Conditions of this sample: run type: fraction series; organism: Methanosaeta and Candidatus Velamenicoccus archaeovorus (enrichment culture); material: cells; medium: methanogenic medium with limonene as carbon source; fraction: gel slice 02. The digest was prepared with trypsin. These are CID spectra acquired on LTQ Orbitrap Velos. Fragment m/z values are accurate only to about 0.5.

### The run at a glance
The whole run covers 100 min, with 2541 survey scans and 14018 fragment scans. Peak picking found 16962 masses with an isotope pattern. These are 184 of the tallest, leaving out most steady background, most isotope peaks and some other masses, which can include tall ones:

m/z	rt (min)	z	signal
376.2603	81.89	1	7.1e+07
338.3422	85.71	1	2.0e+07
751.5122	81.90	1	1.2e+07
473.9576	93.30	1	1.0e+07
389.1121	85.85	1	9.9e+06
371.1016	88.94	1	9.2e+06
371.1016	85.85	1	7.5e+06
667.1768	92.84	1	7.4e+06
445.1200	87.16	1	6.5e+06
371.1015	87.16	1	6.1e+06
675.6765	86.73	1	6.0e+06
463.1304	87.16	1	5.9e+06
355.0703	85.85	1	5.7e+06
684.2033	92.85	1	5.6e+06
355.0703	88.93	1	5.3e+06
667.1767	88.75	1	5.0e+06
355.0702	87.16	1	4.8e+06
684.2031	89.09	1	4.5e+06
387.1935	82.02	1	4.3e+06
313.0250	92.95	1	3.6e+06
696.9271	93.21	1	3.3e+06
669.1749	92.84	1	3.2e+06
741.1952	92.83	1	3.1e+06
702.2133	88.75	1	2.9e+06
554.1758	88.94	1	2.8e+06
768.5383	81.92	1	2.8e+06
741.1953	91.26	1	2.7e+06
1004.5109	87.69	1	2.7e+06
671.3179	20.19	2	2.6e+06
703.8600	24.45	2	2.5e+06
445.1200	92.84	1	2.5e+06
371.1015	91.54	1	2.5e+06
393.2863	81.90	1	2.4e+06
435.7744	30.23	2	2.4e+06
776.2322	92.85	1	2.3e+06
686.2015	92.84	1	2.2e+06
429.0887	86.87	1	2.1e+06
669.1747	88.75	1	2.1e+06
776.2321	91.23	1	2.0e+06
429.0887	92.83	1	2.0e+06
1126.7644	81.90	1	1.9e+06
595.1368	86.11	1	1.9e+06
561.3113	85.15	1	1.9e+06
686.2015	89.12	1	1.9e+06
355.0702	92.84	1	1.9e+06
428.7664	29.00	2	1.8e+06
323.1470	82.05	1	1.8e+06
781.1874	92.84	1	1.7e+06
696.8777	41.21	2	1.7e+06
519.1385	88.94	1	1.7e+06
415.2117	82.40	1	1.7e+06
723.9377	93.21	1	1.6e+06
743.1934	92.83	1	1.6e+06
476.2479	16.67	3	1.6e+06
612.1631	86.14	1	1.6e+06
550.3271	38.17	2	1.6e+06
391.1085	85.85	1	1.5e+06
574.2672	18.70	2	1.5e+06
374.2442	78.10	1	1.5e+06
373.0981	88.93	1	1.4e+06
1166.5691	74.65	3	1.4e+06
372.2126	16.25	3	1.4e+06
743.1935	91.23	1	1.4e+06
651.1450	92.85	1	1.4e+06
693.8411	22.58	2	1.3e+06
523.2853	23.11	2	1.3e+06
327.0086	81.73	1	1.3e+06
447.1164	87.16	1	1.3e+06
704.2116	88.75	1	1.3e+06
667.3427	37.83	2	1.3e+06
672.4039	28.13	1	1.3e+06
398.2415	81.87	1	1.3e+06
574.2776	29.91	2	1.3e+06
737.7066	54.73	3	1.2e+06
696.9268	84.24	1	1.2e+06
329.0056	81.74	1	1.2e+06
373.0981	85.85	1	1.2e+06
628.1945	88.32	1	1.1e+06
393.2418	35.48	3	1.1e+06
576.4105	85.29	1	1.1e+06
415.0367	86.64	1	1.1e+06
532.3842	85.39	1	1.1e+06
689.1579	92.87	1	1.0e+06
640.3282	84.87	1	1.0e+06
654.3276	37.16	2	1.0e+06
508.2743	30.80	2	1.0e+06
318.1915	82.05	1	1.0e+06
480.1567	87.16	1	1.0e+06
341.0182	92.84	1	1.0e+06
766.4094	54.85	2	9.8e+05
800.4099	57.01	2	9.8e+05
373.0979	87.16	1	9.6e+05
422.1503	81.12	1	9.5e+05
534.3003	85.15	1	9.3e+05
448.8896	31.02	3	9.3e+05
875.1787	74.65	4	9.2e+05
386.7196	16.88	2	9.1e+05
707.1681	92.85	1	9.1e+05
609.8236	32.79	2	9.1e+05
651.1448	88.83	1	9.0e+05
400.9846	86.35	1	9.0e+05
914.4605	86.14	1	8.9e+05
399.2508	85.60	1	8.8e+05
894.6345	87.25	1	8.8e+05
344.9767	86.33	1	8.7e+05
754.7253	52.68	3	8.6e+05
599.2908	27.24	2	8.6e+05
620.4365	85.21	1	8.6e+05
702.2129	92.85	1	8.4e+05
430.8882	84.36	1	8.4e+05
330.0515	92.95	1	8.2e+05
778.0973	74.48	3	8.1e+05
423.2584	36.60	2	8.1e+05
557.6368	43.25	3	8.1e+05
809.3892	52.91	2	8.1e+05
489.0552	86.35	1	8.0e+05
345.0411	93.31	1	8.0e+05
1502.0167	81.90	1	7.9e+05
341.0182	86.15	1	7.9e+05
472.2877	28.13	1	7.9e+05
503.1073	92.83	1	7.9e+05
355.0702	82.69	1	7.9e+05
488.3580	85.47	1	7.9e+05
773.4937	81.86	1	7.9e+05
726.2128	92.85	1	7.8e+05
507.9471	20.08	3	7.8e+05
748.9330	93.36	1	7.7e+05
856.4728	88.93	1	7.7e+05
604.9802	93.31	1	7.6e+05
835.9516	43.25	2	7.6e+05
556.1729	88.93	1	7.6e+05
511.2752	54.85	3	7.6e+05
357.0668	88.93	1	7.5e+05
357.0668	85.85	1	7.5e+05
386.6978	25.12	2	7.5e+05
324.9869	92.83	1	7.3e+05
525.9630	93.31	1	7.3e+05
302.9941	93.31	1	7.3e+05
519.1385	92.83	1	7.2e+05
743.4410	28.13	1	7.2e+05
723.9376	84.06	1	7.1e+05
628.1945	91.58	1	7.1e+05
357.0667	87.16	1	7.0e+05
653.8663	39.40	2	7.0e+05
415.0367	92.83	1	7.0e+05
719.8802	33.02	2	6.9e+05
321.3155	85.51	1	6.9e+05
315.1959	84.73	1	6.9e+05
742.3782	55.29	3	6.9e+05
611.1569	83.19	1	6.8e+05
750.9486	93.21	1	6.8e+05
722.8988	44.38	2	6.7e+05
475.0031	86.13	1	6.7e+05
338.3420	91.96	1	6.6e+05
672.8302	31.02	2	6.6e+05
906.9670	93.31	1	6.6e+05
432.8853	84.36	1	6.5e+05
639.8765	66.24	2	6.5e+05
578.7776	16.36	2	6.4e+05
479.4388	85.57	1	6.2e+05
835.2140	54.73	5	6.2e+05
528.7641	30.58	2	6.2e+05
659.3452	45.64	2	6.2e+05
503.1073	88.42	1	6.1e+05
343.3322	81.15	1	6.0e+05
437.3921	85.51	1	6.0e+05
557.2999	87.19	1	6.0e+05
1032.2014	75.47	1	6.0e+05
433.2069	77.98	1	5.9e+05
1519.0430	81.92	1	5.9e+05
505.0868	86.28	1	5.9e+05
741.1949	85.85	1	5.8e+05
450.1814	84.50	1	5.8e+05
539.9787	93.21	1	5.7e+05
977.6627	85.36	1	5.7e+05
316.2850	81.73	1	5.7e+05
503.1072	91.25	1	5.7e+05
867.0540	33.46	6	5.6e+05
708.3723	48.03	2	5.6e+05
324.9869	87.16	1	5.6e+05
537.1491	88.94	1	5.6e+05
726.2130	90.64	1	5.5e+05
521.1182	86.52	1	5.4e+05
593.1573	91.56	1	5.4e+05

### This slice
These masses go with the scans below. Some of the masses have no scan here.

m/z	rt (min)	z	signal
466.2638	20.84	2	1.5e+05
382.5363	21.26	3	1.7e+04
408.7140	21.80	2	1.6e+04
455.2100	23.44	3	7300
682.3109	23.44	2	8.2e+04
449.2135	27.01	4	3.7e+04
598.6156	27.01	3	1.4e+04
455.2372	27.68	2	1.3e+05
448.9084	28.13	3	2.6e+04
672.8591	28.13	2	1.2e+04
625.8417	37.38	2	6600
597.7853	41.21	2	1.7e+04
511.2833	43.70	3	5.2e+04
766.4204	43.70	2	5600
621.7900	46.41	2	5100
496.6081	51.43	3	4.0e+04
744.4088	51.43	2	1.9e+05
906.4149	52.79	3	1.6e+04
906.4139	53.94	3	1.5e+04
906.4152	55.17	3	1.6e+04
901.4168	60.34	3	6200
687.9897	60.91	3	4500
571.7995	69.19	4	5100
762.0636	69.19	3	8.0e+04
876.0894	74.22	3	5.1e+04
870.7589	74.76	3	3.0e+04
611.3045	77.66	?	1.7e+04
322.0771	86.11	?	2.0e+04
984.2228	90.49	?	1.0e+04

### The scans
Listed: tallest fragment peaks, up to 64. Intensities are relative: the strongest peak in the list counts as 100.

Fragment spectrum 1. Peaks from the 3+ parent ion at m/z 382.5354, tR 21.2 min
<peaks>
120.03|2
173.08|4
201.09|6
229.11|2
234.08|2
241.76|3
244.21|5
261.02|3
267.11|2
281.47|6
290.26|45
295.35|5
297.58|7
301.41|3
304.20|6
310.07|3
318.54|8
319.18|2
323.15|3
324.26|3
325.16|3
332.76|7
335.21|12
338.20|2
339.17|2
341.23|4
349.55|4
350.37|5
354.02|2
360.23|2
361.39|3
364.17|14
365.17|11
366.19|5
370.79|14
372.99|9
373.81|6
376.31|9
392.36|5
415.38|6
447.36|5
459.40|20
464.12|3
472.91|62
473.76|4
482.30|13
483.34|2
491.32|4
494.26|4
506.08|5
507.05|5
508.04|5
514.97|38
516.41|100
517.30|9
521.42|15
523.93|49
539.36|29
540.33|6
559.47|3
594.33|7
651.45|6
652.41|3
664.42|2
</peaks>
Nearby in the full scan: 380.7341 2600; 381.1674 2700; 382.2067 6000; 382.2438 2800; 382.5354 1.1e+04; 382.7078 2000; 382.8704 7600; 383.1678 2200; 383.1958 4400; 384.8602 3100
Peak assignments: y9^2 = 523.93 | y9-18^2 = 514.97 | y5 = 539.36 | y8^2 = 459.40 | y4 = 482.30 | y3 = 335.21 | y5+i = 540.33 | b4 = 494.26 | b2 = 229.11 | y2 = 234.08 | y4+i = 483.34 | a3 = 338.20 | b6 = 664.42 | immonium F = 120.03
Best match: VEHQLGFTSK (confidence 0.99)

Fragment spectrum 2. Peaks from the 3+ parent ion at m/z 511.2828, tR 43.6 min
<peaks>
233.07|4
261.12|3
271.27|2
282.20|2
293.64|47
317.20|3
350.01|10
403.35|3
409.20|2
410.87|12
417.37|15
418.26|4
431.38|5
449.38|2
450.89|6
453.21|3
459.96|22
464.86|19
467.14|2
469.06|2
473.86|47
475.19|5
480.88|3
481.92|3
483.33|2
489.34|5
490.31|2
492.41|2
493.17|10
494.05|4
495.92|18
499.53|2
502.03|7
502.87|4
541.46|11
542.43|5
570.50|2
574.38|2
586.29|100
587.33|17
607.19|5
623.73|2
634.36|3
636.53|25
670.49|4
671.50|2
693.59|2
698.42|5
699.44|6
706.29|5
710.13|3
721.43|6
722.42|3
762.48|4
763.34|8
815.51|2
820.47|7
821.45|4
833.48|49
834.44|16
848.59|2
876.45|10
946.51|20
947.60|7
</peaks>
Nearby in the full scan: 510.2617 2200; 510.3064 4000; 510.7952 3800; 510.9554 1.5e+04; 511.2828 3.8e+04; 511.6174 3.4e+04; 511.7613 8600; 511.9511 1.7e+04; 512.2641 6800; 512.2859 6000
Peak assignments: y6 or b11^2 = 586.29 | b7 = 833.48 | y6^2 = 293.64 | b8^2 or y13^3 = 473.86 | y12^2 = 636.53 | b8 = 946.51 | b8-18^2 = 464.86 | b7+i = 834.44 | b7^2 = 417.37 | y7^2 = 350.01 | b8+i = 947.60 | y7 = 699.44 | y5 = 489.34 | b2 = 261.12 | b13^2 = 693.59
Best match: LFTKEDVIPAGVDK (confidence 0.99)

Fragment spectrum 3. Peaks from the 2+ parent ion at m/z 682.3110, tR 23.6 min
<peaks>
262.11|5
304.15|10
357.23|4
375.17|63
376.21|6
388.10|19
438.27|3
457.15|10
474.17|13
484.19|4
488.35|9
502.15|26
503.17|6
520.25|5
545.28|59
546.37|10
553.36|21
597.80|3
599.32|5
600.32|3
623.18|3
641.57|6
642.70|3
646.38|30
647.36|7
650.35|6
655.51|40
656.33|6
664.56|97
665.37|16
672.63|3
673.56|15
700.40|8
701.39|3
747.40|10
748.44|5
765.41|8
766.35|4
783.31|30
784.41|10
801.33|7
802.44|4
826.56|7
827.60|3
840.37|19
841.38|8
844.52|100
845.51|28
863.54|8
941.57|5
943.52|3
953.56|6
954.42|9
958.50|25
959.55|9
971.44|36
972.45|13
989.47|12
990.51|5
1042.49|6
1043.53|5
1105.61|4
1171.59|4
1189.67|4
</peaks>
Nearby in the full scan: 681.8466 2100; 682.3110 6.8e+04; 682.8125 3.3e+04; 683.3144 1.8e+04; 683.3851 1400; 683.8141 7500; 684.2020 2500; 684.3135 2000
Peak assignments: y8 = 844.52 | y3 = 375.17 | y5 = 545.28 | b9-18 = 971.44 | y6 = 646.38 | y8+i = 845.51 | b4-18 = 502.15 | y9 = 958.50 | y10^2 = 553.36 | b3-18 = 388.10 | p-18^2 = 673.56 | b9 = 989.47 | y7 = 747.40 | y5+i = 546.37 | y2 = 304.15 | y4 = 488.35 | y9+i = 959.55 | b6-18 = 700.40 | y6+i = 647.36 | y8-18 = 826.56 | b7-18 = 801.33 | b10-18 = 1042.49 | y3+i = 376.21 | y7+i = 748.44 | b9+i = 990.51 | y9-17 = 941.57 | b4 = 520.25 | b5-18 = 599.32 | y10 = 1105.61 | y3-18 = 357.23 | b11-18 = 1171.59 | y8-18+i = 827.60
Best match: EEM[Oxidation]NPTTGIAER (confidence 0.99)

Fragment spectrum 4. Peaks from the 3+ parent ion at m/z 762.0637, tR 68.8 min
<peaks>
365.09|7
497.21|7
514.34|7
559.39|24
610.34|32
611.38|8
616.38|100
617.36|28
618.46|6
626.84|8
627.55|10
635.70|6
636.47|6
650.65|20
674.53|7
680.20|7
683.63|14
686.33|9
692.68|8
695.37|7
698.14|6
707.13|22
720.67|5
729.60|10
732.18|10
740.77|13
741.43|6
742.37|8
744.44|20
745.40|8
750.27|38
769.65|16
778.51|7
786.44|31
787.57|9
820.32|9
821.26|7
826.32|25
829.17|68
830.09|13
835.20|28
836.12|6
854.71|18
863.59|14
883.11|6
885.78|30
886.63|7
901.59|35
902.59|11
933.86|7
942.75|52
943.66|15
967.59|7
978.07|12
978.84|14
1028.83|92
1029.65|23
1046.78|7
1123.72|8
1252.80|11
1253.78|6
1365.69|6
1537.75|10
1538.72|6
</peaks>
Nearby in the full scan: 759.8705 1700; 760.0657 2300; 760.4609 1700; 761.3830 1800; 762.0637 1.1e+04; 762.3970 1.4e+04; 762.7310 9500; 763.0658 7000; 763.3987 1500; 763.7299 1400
Peak assignments: y6 = 616.38 | y19^2 = 1028.83 | y15^2 = 829.17 | y17^2 = 942.75 | b13^2 = 750.27 | y9 = 901.59 | b6-18 = 610.34 | y8 = 786.44 | y16^2 = 885.78 | y6+i = 617.36 | b15^2 = 835.20 | b15-18^2 or b15-17^2 = 826.32 | y5 = 559.39 | y13^2 = 707.13 | y12^2 = 650.65 | b16-18^2 = 854.71 | b12-18^2 = 683.63 | b16^2 = 863.59 | y18^2 = 978.07 | y9+i = 902.59 | y7 = 729.60 | b14-18 = 1537.75 | y15-18^2 or y15-17^2 = 820.32 | y8+i = 787.57 | y19^3 = 686.33 | b12^2 = 692.68 | b11-18^2 = 626.84 | b10-18 = 1123.72 | b20-18^2 = 1046.78 | b9-18 = 967.59 | b14^2 = 778.51 | b5-18 = 497.21 | b12-18 = 1365.69 | y13-18^2 = 698.14 | b14-18+i = 1538.72 | b17-18^2 = 883.11
Best match: EVTANIEDLRELDGLGGDLVR (confidence 0.99)

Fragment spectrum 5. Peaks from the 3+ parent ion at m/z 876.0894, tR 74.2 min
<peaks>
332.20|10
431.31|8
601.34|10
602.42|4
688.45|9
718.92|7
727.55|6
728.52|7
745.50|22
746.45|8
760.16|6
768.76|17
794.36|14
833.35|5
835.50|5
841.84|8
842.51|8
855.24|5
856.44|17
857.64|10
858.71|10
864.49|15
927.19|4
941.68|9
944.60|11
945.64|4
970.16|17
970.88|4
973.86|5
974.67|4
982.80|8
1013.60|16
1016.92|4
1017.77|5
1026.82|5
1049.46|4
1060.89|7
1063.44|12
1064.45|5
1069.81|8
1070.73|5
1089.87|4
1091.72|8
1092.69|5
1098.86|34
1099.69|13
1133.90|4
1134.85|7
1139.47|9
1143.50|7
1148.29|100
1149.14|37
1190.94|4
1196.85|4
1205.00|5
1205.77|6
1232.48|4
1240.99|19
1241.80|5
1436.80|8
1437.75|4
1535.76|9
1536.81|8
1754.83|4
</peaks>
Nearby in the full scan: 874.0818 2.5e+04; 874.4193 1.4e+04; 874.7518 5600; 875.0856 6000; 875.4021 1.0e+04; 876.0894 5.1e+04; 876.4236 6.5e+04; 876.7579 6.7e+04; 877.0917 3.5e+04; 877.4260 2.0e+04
Peak assignments: b22^2 = 1148.29 | b21^2 = 1098.86 | y8 = 745.50 | b24^2 = 1240.99 | y9-17 = 856.44 | b18^2 = 970.16 | b14^2 = 768.76 | b19^2 = 1013.60 | b10 = 1063.44 | y10 = 944.60 | y6 = 601.34 | y3 = 332.20 | b14 = 1535.76 | y7 = 688.45 | b17^2 = 941.68 | y11 = 1091.72 | y4 = 431.31 | b15^2 = 841.84 | b14+i = 1536.81 | y19^2 = 982.80 | b13 = 1436.80 | y8+i = 746.45 | y21^2 = 1069.81 | b13^2 = 718.92 | y8-17 = 728.52 | y8-18 = 727.55 | y11+i = 1092.69 | b10+i = 1064.45 | b8 = 835.50 | y6+i = 602.42 | y10+i = 945.64 | b13+i = 1437.75
Best match: DILM[Oxidation]SSATDIDEEVFAQGSGIVNAK (confidence 0.99)

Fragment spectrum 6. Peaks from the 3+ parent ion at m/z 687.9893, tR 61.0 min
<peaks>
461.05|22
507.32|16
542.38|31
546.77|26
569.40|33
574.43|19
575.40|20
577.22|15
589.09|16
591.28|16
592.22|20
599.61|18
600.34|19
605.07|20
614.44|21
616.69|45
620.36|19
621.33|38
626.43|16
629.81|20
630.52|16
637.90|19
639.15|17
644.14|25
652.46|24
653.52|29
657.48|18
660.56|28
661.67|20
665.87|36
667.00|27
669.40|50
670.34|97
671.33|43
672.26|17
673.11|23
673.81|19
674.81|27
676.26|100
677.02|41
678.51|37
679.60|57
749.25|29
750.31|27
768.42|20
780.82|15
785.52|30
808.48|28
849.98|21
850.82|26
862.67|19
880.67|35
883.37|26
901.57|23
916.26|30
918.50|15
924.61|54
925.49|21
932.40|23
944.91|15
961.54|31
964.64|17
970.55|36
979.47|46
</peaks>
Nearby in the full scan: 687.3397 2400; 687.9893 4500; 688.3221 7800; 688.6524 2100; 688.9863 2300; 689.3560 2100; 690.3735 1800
Peak assignments: y17^2 = 924.61 | b10 = 979.47 | y5 or b6 = 621.33 | y8 = 970.55 | y9^2 = 542.38 | y7 = 883.37 | y6 = 768.42 | y11^2 = 620.36 | y4 = 507.32
Best match: LTFGTTSDGVLSDFNNAM[Oxidation]R (confidence 0.99)

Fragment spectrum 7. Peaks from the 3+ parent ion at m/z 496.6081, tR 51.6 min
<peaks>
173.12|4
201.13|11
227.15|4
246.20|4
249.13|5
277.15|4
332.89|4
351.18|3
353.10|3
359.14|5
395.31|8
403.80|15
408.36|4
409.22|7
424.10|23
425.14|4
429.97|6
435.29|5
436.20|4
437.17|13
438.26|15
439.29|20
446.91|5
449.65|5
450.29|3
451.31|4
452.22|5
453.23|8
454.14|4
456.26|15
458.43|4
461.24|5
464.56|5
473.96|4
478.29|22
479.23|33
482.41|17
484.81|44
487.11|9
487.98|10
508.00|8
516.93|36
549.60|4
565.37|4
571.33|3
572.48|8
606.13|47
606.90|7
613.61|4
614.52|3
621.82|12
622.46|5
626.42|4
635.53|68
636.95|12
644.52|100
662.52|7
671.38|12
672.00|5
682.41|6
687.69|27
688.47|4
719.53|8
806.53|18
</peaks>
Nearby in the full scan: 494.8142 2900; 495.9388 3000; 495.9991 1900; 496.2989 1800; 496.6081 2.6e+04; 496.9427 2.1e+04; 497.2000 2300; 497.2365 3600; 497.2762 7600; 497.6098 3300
Peak assignments: y12^2 = 644.52 | y12-18^2 = 635.53 | y9^2 = 516.93 | y7 = 806.53 | y7^2 = 403.80 | b5 = 456.26 | b5-18 = 438.26 | b13^2 = 671.38 | b12^2 = 621.82 | b2 = 201.13 | y9-18^2 = 508.00 | y5 = 572.48 | y6 = 719.53 | b7 = 682.41 | y2 = 246.20 | a2 = 173.12 | y4 = 458.43
Best match: LSPGTPESFNVLVK (confidence 0.99)

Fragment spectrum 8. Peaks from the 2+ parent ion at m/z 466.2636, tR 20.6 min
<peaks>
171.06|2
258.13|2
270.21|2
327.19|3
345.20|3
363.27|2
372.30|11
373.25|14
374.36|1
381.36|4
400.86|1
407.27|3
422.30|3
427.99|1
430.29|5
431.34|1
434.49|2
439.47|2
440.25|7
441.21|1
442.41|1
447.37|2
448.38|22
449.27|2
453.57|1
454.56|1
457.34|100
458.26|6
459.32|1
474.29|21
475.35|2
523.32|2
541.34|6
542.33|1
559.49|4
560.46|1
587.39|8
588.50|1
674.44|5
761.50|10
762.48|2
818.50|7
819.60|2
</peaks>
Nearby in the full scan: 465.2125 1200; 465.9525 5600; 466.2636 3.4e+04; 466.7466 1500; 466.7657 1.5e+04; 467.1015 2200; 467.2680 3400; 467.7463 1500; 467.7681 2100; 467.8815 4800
Peak assignments: p-18^2 = 457.34 | b5 = 474.29 | b4 = 373.25 | y7-18^2 = 372.30 | y7 = 761.50 | b6 = 587.39 | y5-18 = 541.34 | y5 = 559.49 | y7^2 = 381.36 | y3-18 = 327.19 | b5+i = 475.35 | a3 = 258.13 | b2 = 171.06 | y7+i = 762.48 | b6+i = 588.50 | b4+i = 374.36 | y5+i = 560.46
Best match: AVDSTIIGR (confidence 0.65)

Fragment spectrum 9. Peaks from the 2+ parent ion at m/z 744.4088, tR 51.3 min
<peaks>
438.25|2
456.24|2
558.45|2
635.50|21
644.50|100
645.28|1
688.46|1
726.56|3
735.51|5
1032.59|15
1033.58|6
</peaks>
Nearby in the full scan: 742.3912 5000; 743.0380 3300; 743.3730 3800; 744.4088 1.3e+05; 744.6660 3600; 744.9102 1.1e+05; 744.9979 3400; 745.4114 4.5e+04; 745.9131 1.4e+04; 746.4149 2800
Peak assignments: y12^2 = 644.50 | y12-18^2 = 635.50 | y9 = 1032.59 | y9+i = 1033.58 | p-18^2 = 735.51 | b5 = 456.24 | b5-18 = 438.25
Best match: LSPGTPESFNVLVK (confidence 0.60)

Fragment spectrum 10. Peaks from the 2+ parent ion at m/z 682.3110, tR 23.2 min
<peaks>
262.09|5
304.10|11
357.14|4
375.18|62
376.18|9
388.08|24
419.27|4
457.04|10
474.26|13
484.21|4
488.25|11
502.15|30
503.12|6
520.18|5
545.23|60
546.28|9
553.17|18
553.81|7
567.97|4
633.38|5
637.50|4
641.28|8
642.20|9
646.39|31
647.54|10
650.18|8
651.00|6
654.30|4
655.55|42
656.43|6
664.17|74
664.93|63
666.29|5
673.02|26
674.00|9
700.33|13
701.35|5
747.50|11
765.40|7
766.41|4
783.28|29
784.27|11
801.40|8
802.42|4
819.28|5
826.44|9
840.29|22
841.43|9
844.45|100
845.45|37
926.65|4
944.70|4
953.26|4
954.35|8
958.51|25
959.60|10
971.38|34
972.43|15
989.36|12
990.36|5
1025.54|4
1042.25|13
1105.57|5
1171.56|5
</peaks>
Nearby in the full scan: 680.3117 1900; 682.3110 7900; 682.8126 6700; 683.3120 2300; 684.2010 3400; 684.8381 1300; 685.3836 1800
The same precursor as scan 3 and at about the same time. Recurring here: scan 3's y4, y5, y6, y7, y8, y9, y10 and y10^2.
Peak assignments: y8 = 844.45 | y3 = 375.18 | y5 = 545.23 | y8+i = 845.45 | b9-18 = 971.38 | y6 = 646.39 | b4-18 = 502.15 | y9 = 958.51 | b3-18 = 388.08 | y10^2 = 553.17 | b9-18+i = 972.43 | b6-18 = 700.33 | b9 = 989.36 | y2 = 304.10 | y7 = 747.50 | y4 = 488.25 | y9+i = 959.60 | y6+i = 647.54 | y5+i = 546.28 | y8-18 = 826.44 | y3+i = 376.18 | b7-18 = 801.40 | b11-18 = 1171.56 | b9+i = 990.36 | b4 = 520.18 | y10 = 1105.57 | b7 = 819.28 | y3-18 = 357.14 | b7-18+i = 802.42
Best match: EEM[Oxidation]NPTTGIAER (confidence 0.99)

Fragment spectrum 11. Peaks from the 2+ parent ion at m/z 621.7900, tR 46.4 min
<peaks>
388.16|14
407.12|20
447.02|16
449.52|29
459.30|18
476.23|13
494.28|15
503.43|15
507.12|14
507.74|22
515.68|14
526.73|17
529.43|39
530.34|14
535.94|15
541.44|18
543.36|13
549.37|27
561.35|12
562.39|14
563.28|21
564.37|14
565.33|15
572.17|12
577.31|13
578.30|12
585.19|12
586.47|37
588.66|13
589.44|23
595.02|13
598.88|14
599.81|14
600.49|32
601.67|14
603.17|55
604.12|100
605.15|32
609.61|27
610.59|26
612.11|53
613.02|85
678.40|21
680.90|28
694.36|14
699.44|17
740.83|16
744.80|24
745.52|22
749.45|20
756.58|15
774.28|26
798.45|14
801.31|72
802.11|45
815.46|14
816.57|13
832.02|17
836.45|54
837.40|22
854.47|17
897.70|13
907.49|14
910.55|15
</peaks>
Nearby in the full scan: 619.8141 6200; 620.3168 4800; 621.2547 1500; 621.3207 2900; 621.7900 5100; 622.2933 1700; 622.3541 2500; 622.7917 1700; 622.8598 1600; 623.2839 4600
Peak assignments: p-18^2 = 613.02 | y7 = 836.45 | y4 = 549.37 | y7+i = 837.40 | y5 = 678.40 | b4 = 407.12 | y6 = 749.45 | b6 = 565.33 | b5 = 494.28 | y8 = 907.49 | b7 = 694.36 | b5-18 = 476.23
Best match: GDYASAENFLR (confidence 0.98)

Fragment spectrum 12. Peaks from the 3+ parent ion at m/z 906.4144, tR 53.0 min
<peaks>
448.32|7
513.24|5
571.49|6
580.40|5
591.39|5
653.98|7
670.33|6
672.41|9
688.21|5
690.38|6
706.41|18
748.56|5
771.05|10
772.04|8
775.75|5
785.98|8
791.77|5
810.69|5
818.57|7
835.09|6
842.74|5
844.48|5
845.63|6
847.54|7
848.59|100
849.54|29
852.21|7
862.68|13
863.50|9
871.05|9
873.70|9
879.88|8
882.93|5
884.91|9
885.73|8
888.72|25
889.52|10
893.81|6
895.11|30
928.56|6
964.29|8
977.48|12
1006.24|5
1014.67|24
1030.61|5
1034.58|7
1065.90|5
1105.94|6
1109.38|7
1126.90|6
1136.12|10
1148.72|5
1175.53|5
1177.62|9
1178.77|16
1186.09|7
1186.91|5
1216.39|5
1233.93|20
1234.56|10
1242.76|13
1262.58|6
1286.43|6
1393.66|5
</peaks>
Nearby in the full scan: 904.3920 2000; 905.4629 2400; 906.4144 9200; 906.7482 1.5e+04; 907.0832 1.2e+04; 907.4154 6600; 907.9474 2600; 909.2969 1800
Peak assignments: y18^2 = 1014.67 | y21^2 = 1178.77 | b8 or y15-17^2 = 862.68 | b22^2 = 1242.76 | b9 = 977.48 | y13^2 = 771.05 | b11 = 1177.62 | y15^2 = 871.05 | b6-18 = 672.41 | b21^2 = 1186.09 | y4 = 448.32 | y9 = 1034.58 | b6 = 690.38 | y16^2 = 928.56 | y11 = 1262.58 | y10 = 1148.72 | b5 = 591.39 | b8-18 = 844.48 | y12 = 1393.66
Best match: M[Oxidation]TIQTVTADSIM[Oxidation]MNNEDNDITLSK (confidence 0.80) / M[Oxidation]TIQTVTADSIMM[Oxidation]NNEDNDITLSK (confidence 0.15)

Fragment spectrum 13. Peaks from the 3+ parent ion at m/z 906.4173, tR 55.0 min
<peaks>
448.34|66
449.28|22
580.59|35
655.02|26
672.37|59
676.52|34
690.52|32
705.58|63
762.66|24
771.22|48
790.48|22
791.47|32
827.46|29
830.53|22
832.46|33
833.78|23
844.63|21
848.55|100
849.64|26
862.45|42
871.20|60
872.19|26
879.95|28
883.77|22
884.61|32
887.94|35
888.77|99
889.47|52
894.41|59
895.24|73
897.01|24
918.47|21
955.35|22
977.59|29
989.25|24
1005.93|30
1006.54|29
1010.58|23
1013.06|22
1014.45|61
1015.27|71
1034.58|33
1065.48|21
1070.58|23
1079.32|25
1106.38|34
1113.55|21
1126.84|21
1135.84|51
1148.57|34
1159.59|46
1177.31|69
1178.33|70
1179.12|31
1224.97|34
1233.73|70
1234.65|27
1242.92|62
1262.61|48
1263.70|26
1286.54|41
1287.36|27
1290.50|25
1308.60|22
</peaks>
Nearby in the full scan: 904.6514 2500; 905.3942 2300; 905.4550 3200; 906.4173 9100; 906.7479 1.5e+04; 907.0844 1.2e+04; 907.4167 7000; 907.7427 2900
Peak assignments: b22-18^2 = 1233.73 | y4 = 448.34 | y12^2 = 705.58 | b22^2 = 1242.92 | y18^2 = 1014.45 | y15^2 = 871.20 | b20^2 = 1135.84 | y11 = 1262.61 | y13^2 = 771.22 | b8 = 862.45 | b23^2 = 1286.54 | y6 = 676.52 | y10 = 1148.57 | y9 = 1034.58 | b7 = 791.47 | b6 = 690.52 | y14^2 = 827.46 | b9 = 977.59 | y11+i = 1263.70 | b12^2 = 655.02 | b19^2 = 1079.32 | y4+i = 449.28 | b12 = 1308.60 | y7 = 790.48
Best match: M[Oxidation]TIQTVTADSIMM[Oxidation]NNEDNDITLSK (confidence 0.95)

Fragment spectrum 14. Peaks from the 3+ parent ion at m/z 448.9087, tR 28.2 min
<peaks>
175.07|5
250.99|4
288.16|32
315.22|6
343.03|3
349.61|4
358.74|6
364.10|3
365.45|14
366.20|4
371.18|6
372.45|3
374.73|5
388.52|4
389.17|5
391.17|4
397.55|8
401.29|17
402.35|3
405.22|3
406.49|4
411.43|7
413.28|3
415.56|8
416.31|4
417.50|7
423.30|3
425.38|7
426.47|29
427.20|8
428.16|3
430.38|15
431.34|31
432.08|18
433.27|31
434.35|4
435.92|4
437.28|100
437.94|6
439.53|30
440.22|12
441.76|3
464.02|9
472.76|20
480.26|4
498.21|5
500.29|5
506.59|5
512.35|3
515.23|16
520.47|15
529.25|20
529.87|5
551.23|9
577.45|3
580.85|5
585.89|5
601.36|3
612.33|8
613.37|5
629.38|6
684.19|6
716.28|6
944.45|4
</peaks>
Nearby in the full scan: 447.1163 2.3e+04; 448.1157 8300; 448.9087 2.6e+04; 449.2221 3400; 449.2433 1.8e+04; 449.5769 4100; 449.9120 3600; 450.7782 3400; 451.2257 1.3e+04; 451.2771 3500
Peak assignments: y2 = 288.16 | b9^2 = 529.25 | b8^2 = 472.76 | y3 = 401.29 | y4 = 515.23 | b9-18^2 = 520.47 | y5-17 = 612.33 | b6^2 = 358.74 | b6 = 716.28 | y5^2 = 315.22 | b3 = 371.18 | y5 = 629.38 | b4 = 500.29 | y1 = 175.07 | b10^2 = 585.89 | b8 = 944.45 | y7^2 = 423.30 | b5 = 601.36 | y3+i = 402.35
Best match: KLEETDNNLLR (confidence 0.99)

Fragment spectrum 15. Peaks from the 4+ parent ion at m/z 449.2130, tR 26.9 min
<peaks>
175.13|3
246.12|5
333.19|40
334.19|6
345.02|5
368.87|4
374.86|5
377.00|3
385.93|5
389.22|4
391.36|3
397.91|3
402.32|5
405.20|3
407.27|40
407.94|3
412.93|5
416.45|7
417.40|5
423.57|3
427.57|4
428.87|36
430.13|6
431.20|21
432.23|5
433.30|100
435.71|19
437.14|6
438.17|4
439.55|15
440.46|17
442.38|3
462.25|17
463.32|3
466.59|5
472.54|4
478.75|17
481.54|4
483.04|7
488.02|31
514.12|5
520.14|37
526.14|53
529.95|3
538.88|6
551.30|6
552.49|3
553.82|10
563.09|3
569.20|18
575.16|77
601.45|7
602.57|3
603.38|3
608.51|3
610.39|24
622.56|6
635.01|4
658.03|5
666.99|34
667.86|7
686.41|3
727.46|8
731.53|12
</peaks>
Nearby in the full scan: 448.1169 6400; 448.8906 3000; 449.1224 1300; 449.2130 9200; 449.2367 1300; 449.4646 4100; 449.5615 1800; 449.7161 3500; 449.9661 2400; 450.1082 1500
Peak assignments: y5 or y14^3 = 575.16 | y13^3 = 526.14 | b10^3 = 407.27 | y3 = 333.19 | b11^2 = 666.99 | b12^3 = 488.02 | b10^2 = 610.39 | y4 = 462.25 | b12^2 = 731.53 | y2 = 246.12 | y1 = 175.13 | y4+i = 463.32
Best match: AM[Oxidation]ELEKDRDDLESAR (confidence 0.90)

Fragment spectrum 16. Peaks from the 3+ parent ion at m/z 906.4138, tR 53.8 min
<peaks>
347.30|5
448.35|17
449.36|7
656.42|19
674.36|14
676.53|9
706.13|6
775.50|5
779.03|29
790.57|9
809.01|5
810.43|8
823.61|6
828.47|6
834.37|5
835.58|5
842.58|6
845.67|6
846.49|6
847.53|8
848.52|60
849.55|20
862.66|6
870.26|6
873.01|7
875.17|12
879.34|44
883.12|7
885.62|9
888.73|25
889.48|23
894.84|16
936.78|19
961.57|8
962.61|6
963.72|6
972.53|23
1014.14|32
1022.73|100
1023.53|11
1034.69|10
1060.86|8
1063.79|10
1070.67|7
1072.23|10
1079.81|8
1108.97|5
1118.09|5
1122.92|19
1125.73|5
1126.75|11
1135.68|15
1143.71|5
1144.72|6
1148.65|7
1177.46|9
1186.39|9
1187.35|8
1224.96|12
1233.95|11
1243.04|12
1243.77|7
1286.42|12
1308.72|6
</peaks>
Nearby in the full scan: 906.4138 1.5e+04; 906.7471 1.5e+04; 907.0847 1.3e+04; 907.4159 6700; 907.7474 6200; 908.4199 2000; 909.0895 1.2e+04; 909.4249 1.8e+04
The same precursor as scan 13. A modification may sit on another residue here, which would move the fragments between the two sites. Shared peaks include scan 13's b12, b20^2, b23^2, y4, y6, y7, y9 and y10.
Peak assignments: y18^2 = 1022.73 | y15^2 = 879.34 | y13^2 = 779.03 | b6-18 = 656.42 | y16^2 = 936.78 | y20^2 = 1122.92 | y4 = 448.35 | b20^2 = 1135.68 | b6 = 674.36 | b23^2 = 1286.42 | y22^2 or b22^2 = 1243.04 | b20-18^2 = 1126.75 | y19^2 = 1072.23 | y9 = 1034.69 | y21^2 or b21^2 = 1186.39 | y7 = 790.57 | y6 = 676.53 | b9 = 961.57 | y10 = 1148.65 | b12 = 1308.72 | b15^2 = 842.58 | b8-18 = 828.47 | b9+i = 962.61 | y3 = 347.30 | b11-18 = 1143.71 | b7 = 775.50
Best match: MTIQTVTADSIM[Oxidation]M[Oxidation]NNEDNDITLSK (confidence 0.99)

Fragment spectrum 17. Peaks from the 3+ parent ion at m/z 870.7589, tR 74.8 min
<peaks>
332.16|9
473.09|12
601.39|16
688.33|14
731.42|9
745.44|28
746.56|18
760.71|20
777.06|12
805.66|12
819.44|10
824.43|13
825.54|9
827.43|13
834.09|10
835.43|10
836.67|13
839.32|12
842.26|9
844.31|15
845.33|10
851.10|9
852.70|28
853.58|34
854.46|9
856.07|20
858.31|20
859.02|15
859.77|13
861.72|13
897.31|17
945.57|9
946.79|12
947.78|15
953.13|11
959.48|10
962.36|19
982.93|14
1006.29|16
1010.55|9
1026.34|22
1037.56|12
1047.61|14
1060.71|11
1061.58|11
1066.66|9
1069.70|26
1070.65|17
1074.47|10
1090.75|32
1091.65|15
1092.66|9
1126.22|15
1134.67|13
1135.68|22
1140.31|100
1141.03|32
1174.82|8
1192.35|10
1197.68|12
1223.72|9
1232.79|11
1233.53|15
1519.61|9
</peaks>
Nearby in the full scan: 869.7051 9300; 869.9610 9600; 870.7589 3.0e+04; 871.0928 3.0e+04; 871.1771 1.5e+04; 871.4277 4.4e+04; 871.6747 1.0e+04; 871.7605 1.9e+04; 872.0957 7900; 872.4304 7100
Against scan 5, the neutral mass is about 15.99 Da lighter. Recurring here: that scan's y3, y6, y7, y8, y19^2 and y21^2. Shifted by that mass, divided by the ion's charge: scan 5's b8 to 819.44, b10 to 1047.61, b14 to 1519.61, b14^2 to 760.71, b15^2 to 834.09.
Peak assignments: b22^2 = 1140.31 | b21^2 = 1090.75 | y8 = 745.44 | y21^2 = 1069.70 | y20^2 = 1026.34 | b14^2 = 760.71 | b18^2 = 962.36 | y6 = 601.39 | b10 = 1047.61 | y7 = 688.33 | y19^2 = 982.93 | y16^2 = 839.32 | b4 or y10^2 = 473.09 | b24^2 = 1232.79 | b18-18^2 = 953.13 | b8 = 819.44 | b15^2 = 834.09 | y3 = 332.16 | b24-18^2 = 1223.72 | b14 = 1519.61
Best match: DILMSSATDIDEEVFAQGSGIVNAK (confidence 0.99)

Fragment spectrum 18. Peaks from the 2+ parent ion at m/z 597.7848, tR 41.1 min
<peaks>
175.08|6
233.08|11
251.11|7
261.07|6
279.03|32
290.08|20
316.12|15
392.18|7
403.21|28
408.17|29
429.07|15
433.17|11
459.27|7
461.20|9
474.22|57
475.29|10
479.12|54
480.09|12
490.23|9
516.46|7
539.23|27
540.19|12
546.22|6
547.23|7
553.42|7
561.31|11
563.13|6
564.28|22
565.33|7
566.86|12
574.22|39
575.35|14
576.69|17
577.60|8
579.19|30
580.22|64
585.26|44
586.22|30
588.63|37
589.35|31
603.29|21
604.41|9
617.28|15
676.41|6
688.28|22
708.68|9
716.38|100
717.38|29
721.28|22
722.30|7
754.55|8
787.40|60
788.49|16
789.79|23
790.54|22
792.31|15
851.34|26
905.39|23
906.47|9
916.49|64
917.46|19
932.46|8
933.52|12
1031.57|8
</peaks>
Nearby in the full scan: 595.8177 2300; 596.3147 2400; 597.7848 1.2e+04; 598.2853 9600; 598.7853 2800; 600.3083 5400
Peak assignments: y6 = 716.38 | y8 = 916.49 | y7 = 787.40 | y4 = 474.22 | b4 = 479.12 | b5-18 = 574.22 | p-18^2 = 588.63 | b2 = 279.03 | y6+i = 717.38 | b3 = 408.17 | y3 = 403.21 | b8 = 905.39 | a5 = 564.28 | b6 = 721.28 | y5 = 603.29 | y2 = 290.08 | y8+i = 917.46 | y7+i = 788.49 | b7 = 792.31 | b5-18+i = 575.35 | b4+i = 480.09 | y4+i = 475.29 | b8+i = 906.47 | y5+i = 604.41 | b4-18 = 461.20 | y9 = 1031.57 | b6+i = 722.30 | y9^2 = 516.46 | a2 = 251.11 | b2-18 = 261.07 | y1 = 175.08
Best match: YDEAIEALDR (confidence 0.99)

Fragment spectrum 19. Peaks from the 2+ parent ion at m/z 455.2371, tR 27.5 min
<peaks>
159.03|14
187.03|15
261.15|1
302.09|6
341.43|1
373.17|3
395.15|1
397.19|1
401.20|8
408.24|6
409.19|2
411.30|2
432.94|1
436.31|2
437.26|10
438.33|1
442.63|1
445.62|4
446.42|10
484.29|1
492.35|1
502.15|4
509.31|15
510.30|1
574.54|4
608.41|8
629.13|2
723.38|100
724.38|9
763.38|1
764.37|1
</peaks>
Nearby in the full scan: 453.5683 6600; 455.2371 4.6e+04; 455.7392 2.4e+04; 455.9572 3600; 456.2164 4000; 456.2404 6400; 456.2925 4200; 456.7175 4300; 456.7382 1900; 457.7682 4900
Peak assignments: y6 = 723.38 | b2 = 187.03 | y4 = 509.31 | a2 = 159.03 | p-18^2 = 446.42 | y6+i = 724.38 | b4 = 401.20 | y5 = 608.41 | b3 = 302.09 | y3 = 408.24 | b5 = 502.15 | a4 = 373.17 | y3+i = 409.19 | b7 = 763.38 | y4+i = 510.30 | y2 = 261.15
Best match: SVDVTFNK (confidence 0.99)

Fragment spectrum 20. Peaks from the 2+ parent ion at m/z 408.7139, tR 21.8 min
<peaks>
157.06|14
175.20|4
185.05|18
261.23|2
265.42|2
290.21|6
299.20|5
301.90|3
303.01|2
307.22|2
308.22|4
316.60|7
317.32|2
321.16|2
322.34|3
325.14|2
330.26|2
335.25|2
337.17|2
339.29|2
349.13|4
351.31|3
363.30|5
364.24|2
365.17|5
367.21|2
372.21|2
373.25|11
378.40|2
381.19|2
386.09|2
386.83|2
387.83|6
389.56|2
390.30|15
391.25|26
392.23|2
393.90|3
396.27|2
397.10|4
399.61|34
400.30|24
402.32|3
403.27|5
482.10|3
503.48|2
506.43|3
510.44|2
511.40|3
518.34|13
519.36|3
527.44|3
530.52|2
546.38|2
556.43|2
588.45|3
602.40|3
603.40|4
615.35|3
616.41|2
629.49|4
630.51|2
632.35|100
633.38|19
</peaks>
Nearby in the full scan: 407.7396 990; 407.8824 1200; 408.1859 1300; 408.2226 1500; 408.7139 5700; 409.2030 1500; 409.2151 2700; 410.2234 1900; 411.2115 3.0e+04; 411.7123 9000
Peak assignments: y5 = 632.35 | p-18^2 = 399.61 | y5+i = 633.38 | b2 = 185.05 | y1-18 or a2 = 157.06 | y4 = 518.34 | y6^2 = 373.25 | y2 = 290.21 | b3 = 299.20 | y3 = 403.27 | y1 = 175.20 | y4+i = 519.36 | y5-17 = 615.35 | b4-18 = 396.27
Best match: ALNDLDR (confidence 0.99)

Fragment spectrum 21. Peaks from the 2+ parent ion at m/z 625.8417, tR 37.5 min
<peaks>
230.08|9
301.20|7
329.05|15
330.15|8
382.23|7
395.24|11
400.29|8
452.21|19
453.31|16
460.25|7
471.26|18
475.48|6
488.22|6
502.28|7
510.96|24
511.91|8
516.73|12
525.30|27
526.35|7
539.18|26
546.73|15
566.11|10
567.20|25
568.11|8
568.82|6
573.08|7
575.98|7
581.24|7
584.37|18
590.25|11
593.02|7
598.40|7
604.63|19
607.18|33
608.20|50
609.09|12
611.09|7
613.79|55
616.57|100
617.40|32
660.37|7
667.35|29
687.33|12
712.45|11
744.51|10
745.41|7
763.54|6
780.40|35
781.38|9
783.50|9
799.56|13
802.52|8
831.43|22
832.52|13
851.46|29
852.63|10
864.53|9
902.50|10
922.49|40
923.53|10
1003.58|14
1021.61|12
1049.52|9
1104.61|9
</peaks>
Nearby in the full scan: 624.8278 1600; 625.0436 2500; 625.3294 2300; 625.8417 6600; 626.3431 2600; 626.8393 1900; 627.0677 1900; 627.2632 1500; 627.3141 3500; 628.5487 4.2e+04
Peak assignments: p-18^2 = 616.57 | y9 = 922.49 | y7 = 780.40 | y8 = 851.46 | y6 = 667.35 | y5 = 539.18 | y4 = 452.21 | b7 = 584.37 | b6 = 471.26 | b4 = 329.05 | y11^2 = 546.73 | b11 or y10-18 = 1003.58 | b9 = 799.56 | y10 = 1021.61 | b8 = 712.45 | y3 = 395.24 | y9+i = 923.53 | y8+i = 852.63 | b12 = 1104.61 | b3 = 230.08 | b5 = 400.29 | a4 = 301.20 | b5-18 = 382.23 | y7-17 = 763.54
Best match: SAAVAAIQSGFTK (confidence 0.99)

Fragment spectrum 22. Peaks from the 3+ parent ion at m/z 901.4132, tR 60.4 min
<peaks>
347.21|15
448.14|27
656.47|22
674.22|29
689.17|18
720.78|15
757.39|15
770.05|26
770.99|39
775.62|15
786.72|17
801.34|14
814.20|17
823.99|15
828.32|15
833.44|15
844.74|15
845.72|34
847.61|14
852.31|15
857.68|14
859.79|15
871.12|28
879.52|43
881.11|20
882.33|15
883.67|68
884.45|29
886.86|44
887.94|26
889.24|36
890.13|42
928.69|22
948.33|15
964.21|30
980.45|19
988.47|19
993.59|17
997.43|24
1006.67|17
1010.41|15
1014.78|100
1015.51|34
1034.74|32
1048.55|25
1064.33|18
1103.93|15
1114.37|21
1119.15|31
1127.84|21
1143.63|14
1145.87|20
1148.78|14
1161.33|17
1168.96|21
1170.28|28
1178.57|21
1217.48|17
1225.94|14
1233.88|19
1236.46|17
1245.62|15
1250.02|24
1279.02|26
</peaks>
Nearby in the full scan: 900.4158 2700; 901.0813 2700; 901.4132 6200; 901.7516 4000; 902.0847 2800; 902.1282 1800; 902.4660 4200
Peak assignments: y18^2 = 1014.78 | y13^2 = 770.99 | y9 = 1034.74 | b20-18^2 = 1119.15 | b6 = 674.22 | y4 = 448.14 | b10 = 1048.55 | b21^2 = 1178.57 | y19^2 = 1064.33 | b8-18 or y14^2 = 828.32 | y3 = 347.21 | b7-18 = 757.39 | y11-18 = 1245.62 | b11-18 = 1143.63
Best match: MTIQTVTADSIMM[Oxidation]N[Deamidated]NEDNDITLSK (confidence 0.45) / MTIQTVTADSIM[Oxidation]MN[Deamidated]NEDNDITLSK (confidence 0.20) / MTIQTVTADSIM[Oxidation]MNNEDNDITLSK as its M+1 isotope (confidence 0.15) / MTIQTVTADSIM[Oxidation]MNN[Deamidated]EDNDITLSK (confidence 0.10)

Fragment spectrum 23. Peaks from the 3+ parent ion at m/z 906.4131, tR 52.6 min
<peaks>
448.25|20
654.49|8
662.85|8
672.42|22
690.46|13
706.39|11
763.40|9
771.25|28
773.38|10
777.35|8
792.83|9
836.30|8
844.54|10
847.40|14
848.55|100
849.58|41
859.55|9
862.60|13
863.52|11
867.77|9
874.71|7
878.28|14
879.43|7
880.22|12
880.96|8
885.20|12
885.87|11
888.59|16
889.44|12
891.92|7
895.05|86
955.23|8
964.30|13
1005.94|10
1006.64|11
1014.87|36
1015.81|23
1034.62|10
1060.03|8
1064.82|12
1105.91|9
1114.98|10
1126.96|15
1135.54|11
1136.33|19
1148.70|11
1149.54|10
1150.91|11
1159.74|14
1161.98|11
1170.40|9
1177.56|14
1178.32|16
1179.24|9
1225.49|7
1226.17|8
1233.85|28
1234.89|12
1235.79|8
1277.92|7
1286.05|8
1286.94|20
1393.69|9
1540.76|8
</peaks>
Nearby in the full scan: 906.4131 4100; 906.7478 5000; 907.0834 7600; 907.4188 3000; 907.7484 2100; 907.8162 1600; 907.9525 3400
The same precursor as scan 16. A modification may sit on another residue here, which would move the fragments between the two sites. Shared peaks include that scan's b20^2, y4, y9 and y10.
Peak assignments: y18^2 = 1014.87 | y13^2 = 771.25 | b22-18^2 = 1233.85 | b6-18 = 672.42 | y4 = 448.25 | y8-17 = 888.59 | b11-18 = 1159.74 | b8 = 862.60 | y17^2 = 964.30 | b6 = 690.46 | y8-17+i = 889.44 | b20^2 = 1135.54 | y10 = 1148.70 | b8-18 = 844.54 | y9 = 1034.62 | y10+i = 1149.54 | y20^2 = 1114.98 | b7-18 or y7-17 = 773.38 | y12 = 1393.69 | y22-18^2 = 1226.17 | y13 = 1540.76 | b12^2 = 662.85 | y17-18^2 = 955.23
Best match: M[Oxidation]TIQTVTADSIM[Oxidation]MNNEDNDITLSK (confidence 0.90) / M[Oxidation]TIQTVTADSIMM[Oxidation]NNEDNDITLSK (confidence 0.10)

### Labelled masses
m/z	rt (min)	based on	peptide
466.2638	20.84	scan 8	AVDSTIIGR (uncertain)
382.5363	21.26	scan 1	VEHQLGFTSK
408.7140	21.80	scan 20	ALNDLDR
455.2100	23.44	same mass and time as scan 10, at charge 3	EEM[Oxidation]NPTTGIAER
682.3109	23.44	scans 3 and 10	EEM[Oxidation]NPTTGIAER
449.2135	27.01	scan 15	AM[Oxidation]ELEKDRDDLESAR
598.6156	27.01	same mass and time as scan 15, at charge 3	AM[Oxidation]ELEKDRDDLESAR
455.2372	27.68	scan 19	SVDVTFNK
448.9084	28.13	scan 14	KLEETDNNLLR
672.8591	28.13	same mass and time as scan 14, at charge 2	KLEETDNNLLR
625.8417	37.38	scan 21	SAAVAAIQSGFTK
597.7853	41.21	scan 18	YDEAIEALDR
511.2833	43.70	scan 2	LFTKEDVIPAGVDK
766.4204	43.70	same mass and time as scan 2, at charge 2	LFTKEDVIPAGVDK
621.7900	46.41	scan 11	GDYASAENFLR
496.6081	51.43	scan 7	LSPGTPESFNVLVK
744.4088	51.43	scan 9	LSPGTPESFNVLVK (uncertain)
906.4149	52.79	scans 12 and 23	M[Oxidation]TIQTVTADSIM[Oxidation]MNNEDNDITLSK (site uncertain)
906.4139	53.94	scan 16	MTIQTVTADSIM[Oxidation]M[Oxidation]NNEDNDITLSK
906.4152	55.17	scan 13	M[Oxidation]TIQTVTADSIMM[Oxidation]NNEDNDITLSK
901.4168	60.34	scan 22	MTIQTVTADSIMM[Oxidation]N[Deamidated]NEDNDITLSK (modification uncertain)
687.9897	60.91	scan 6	LTFGTTSDGVLSDFNNAM[Oxidation]R
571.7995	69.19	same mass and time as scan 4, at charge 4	EVTANIEDLRELDGLGGDLVR
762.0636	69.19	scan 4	EVTANIEDLRELDGLGGDLVR
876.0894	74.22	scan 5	DILM[Oxidation]SSATDIDEEVFAQGSGIVNAK
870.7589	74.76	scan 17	DILMSSATDIDEEVFAQGSGIVNAK
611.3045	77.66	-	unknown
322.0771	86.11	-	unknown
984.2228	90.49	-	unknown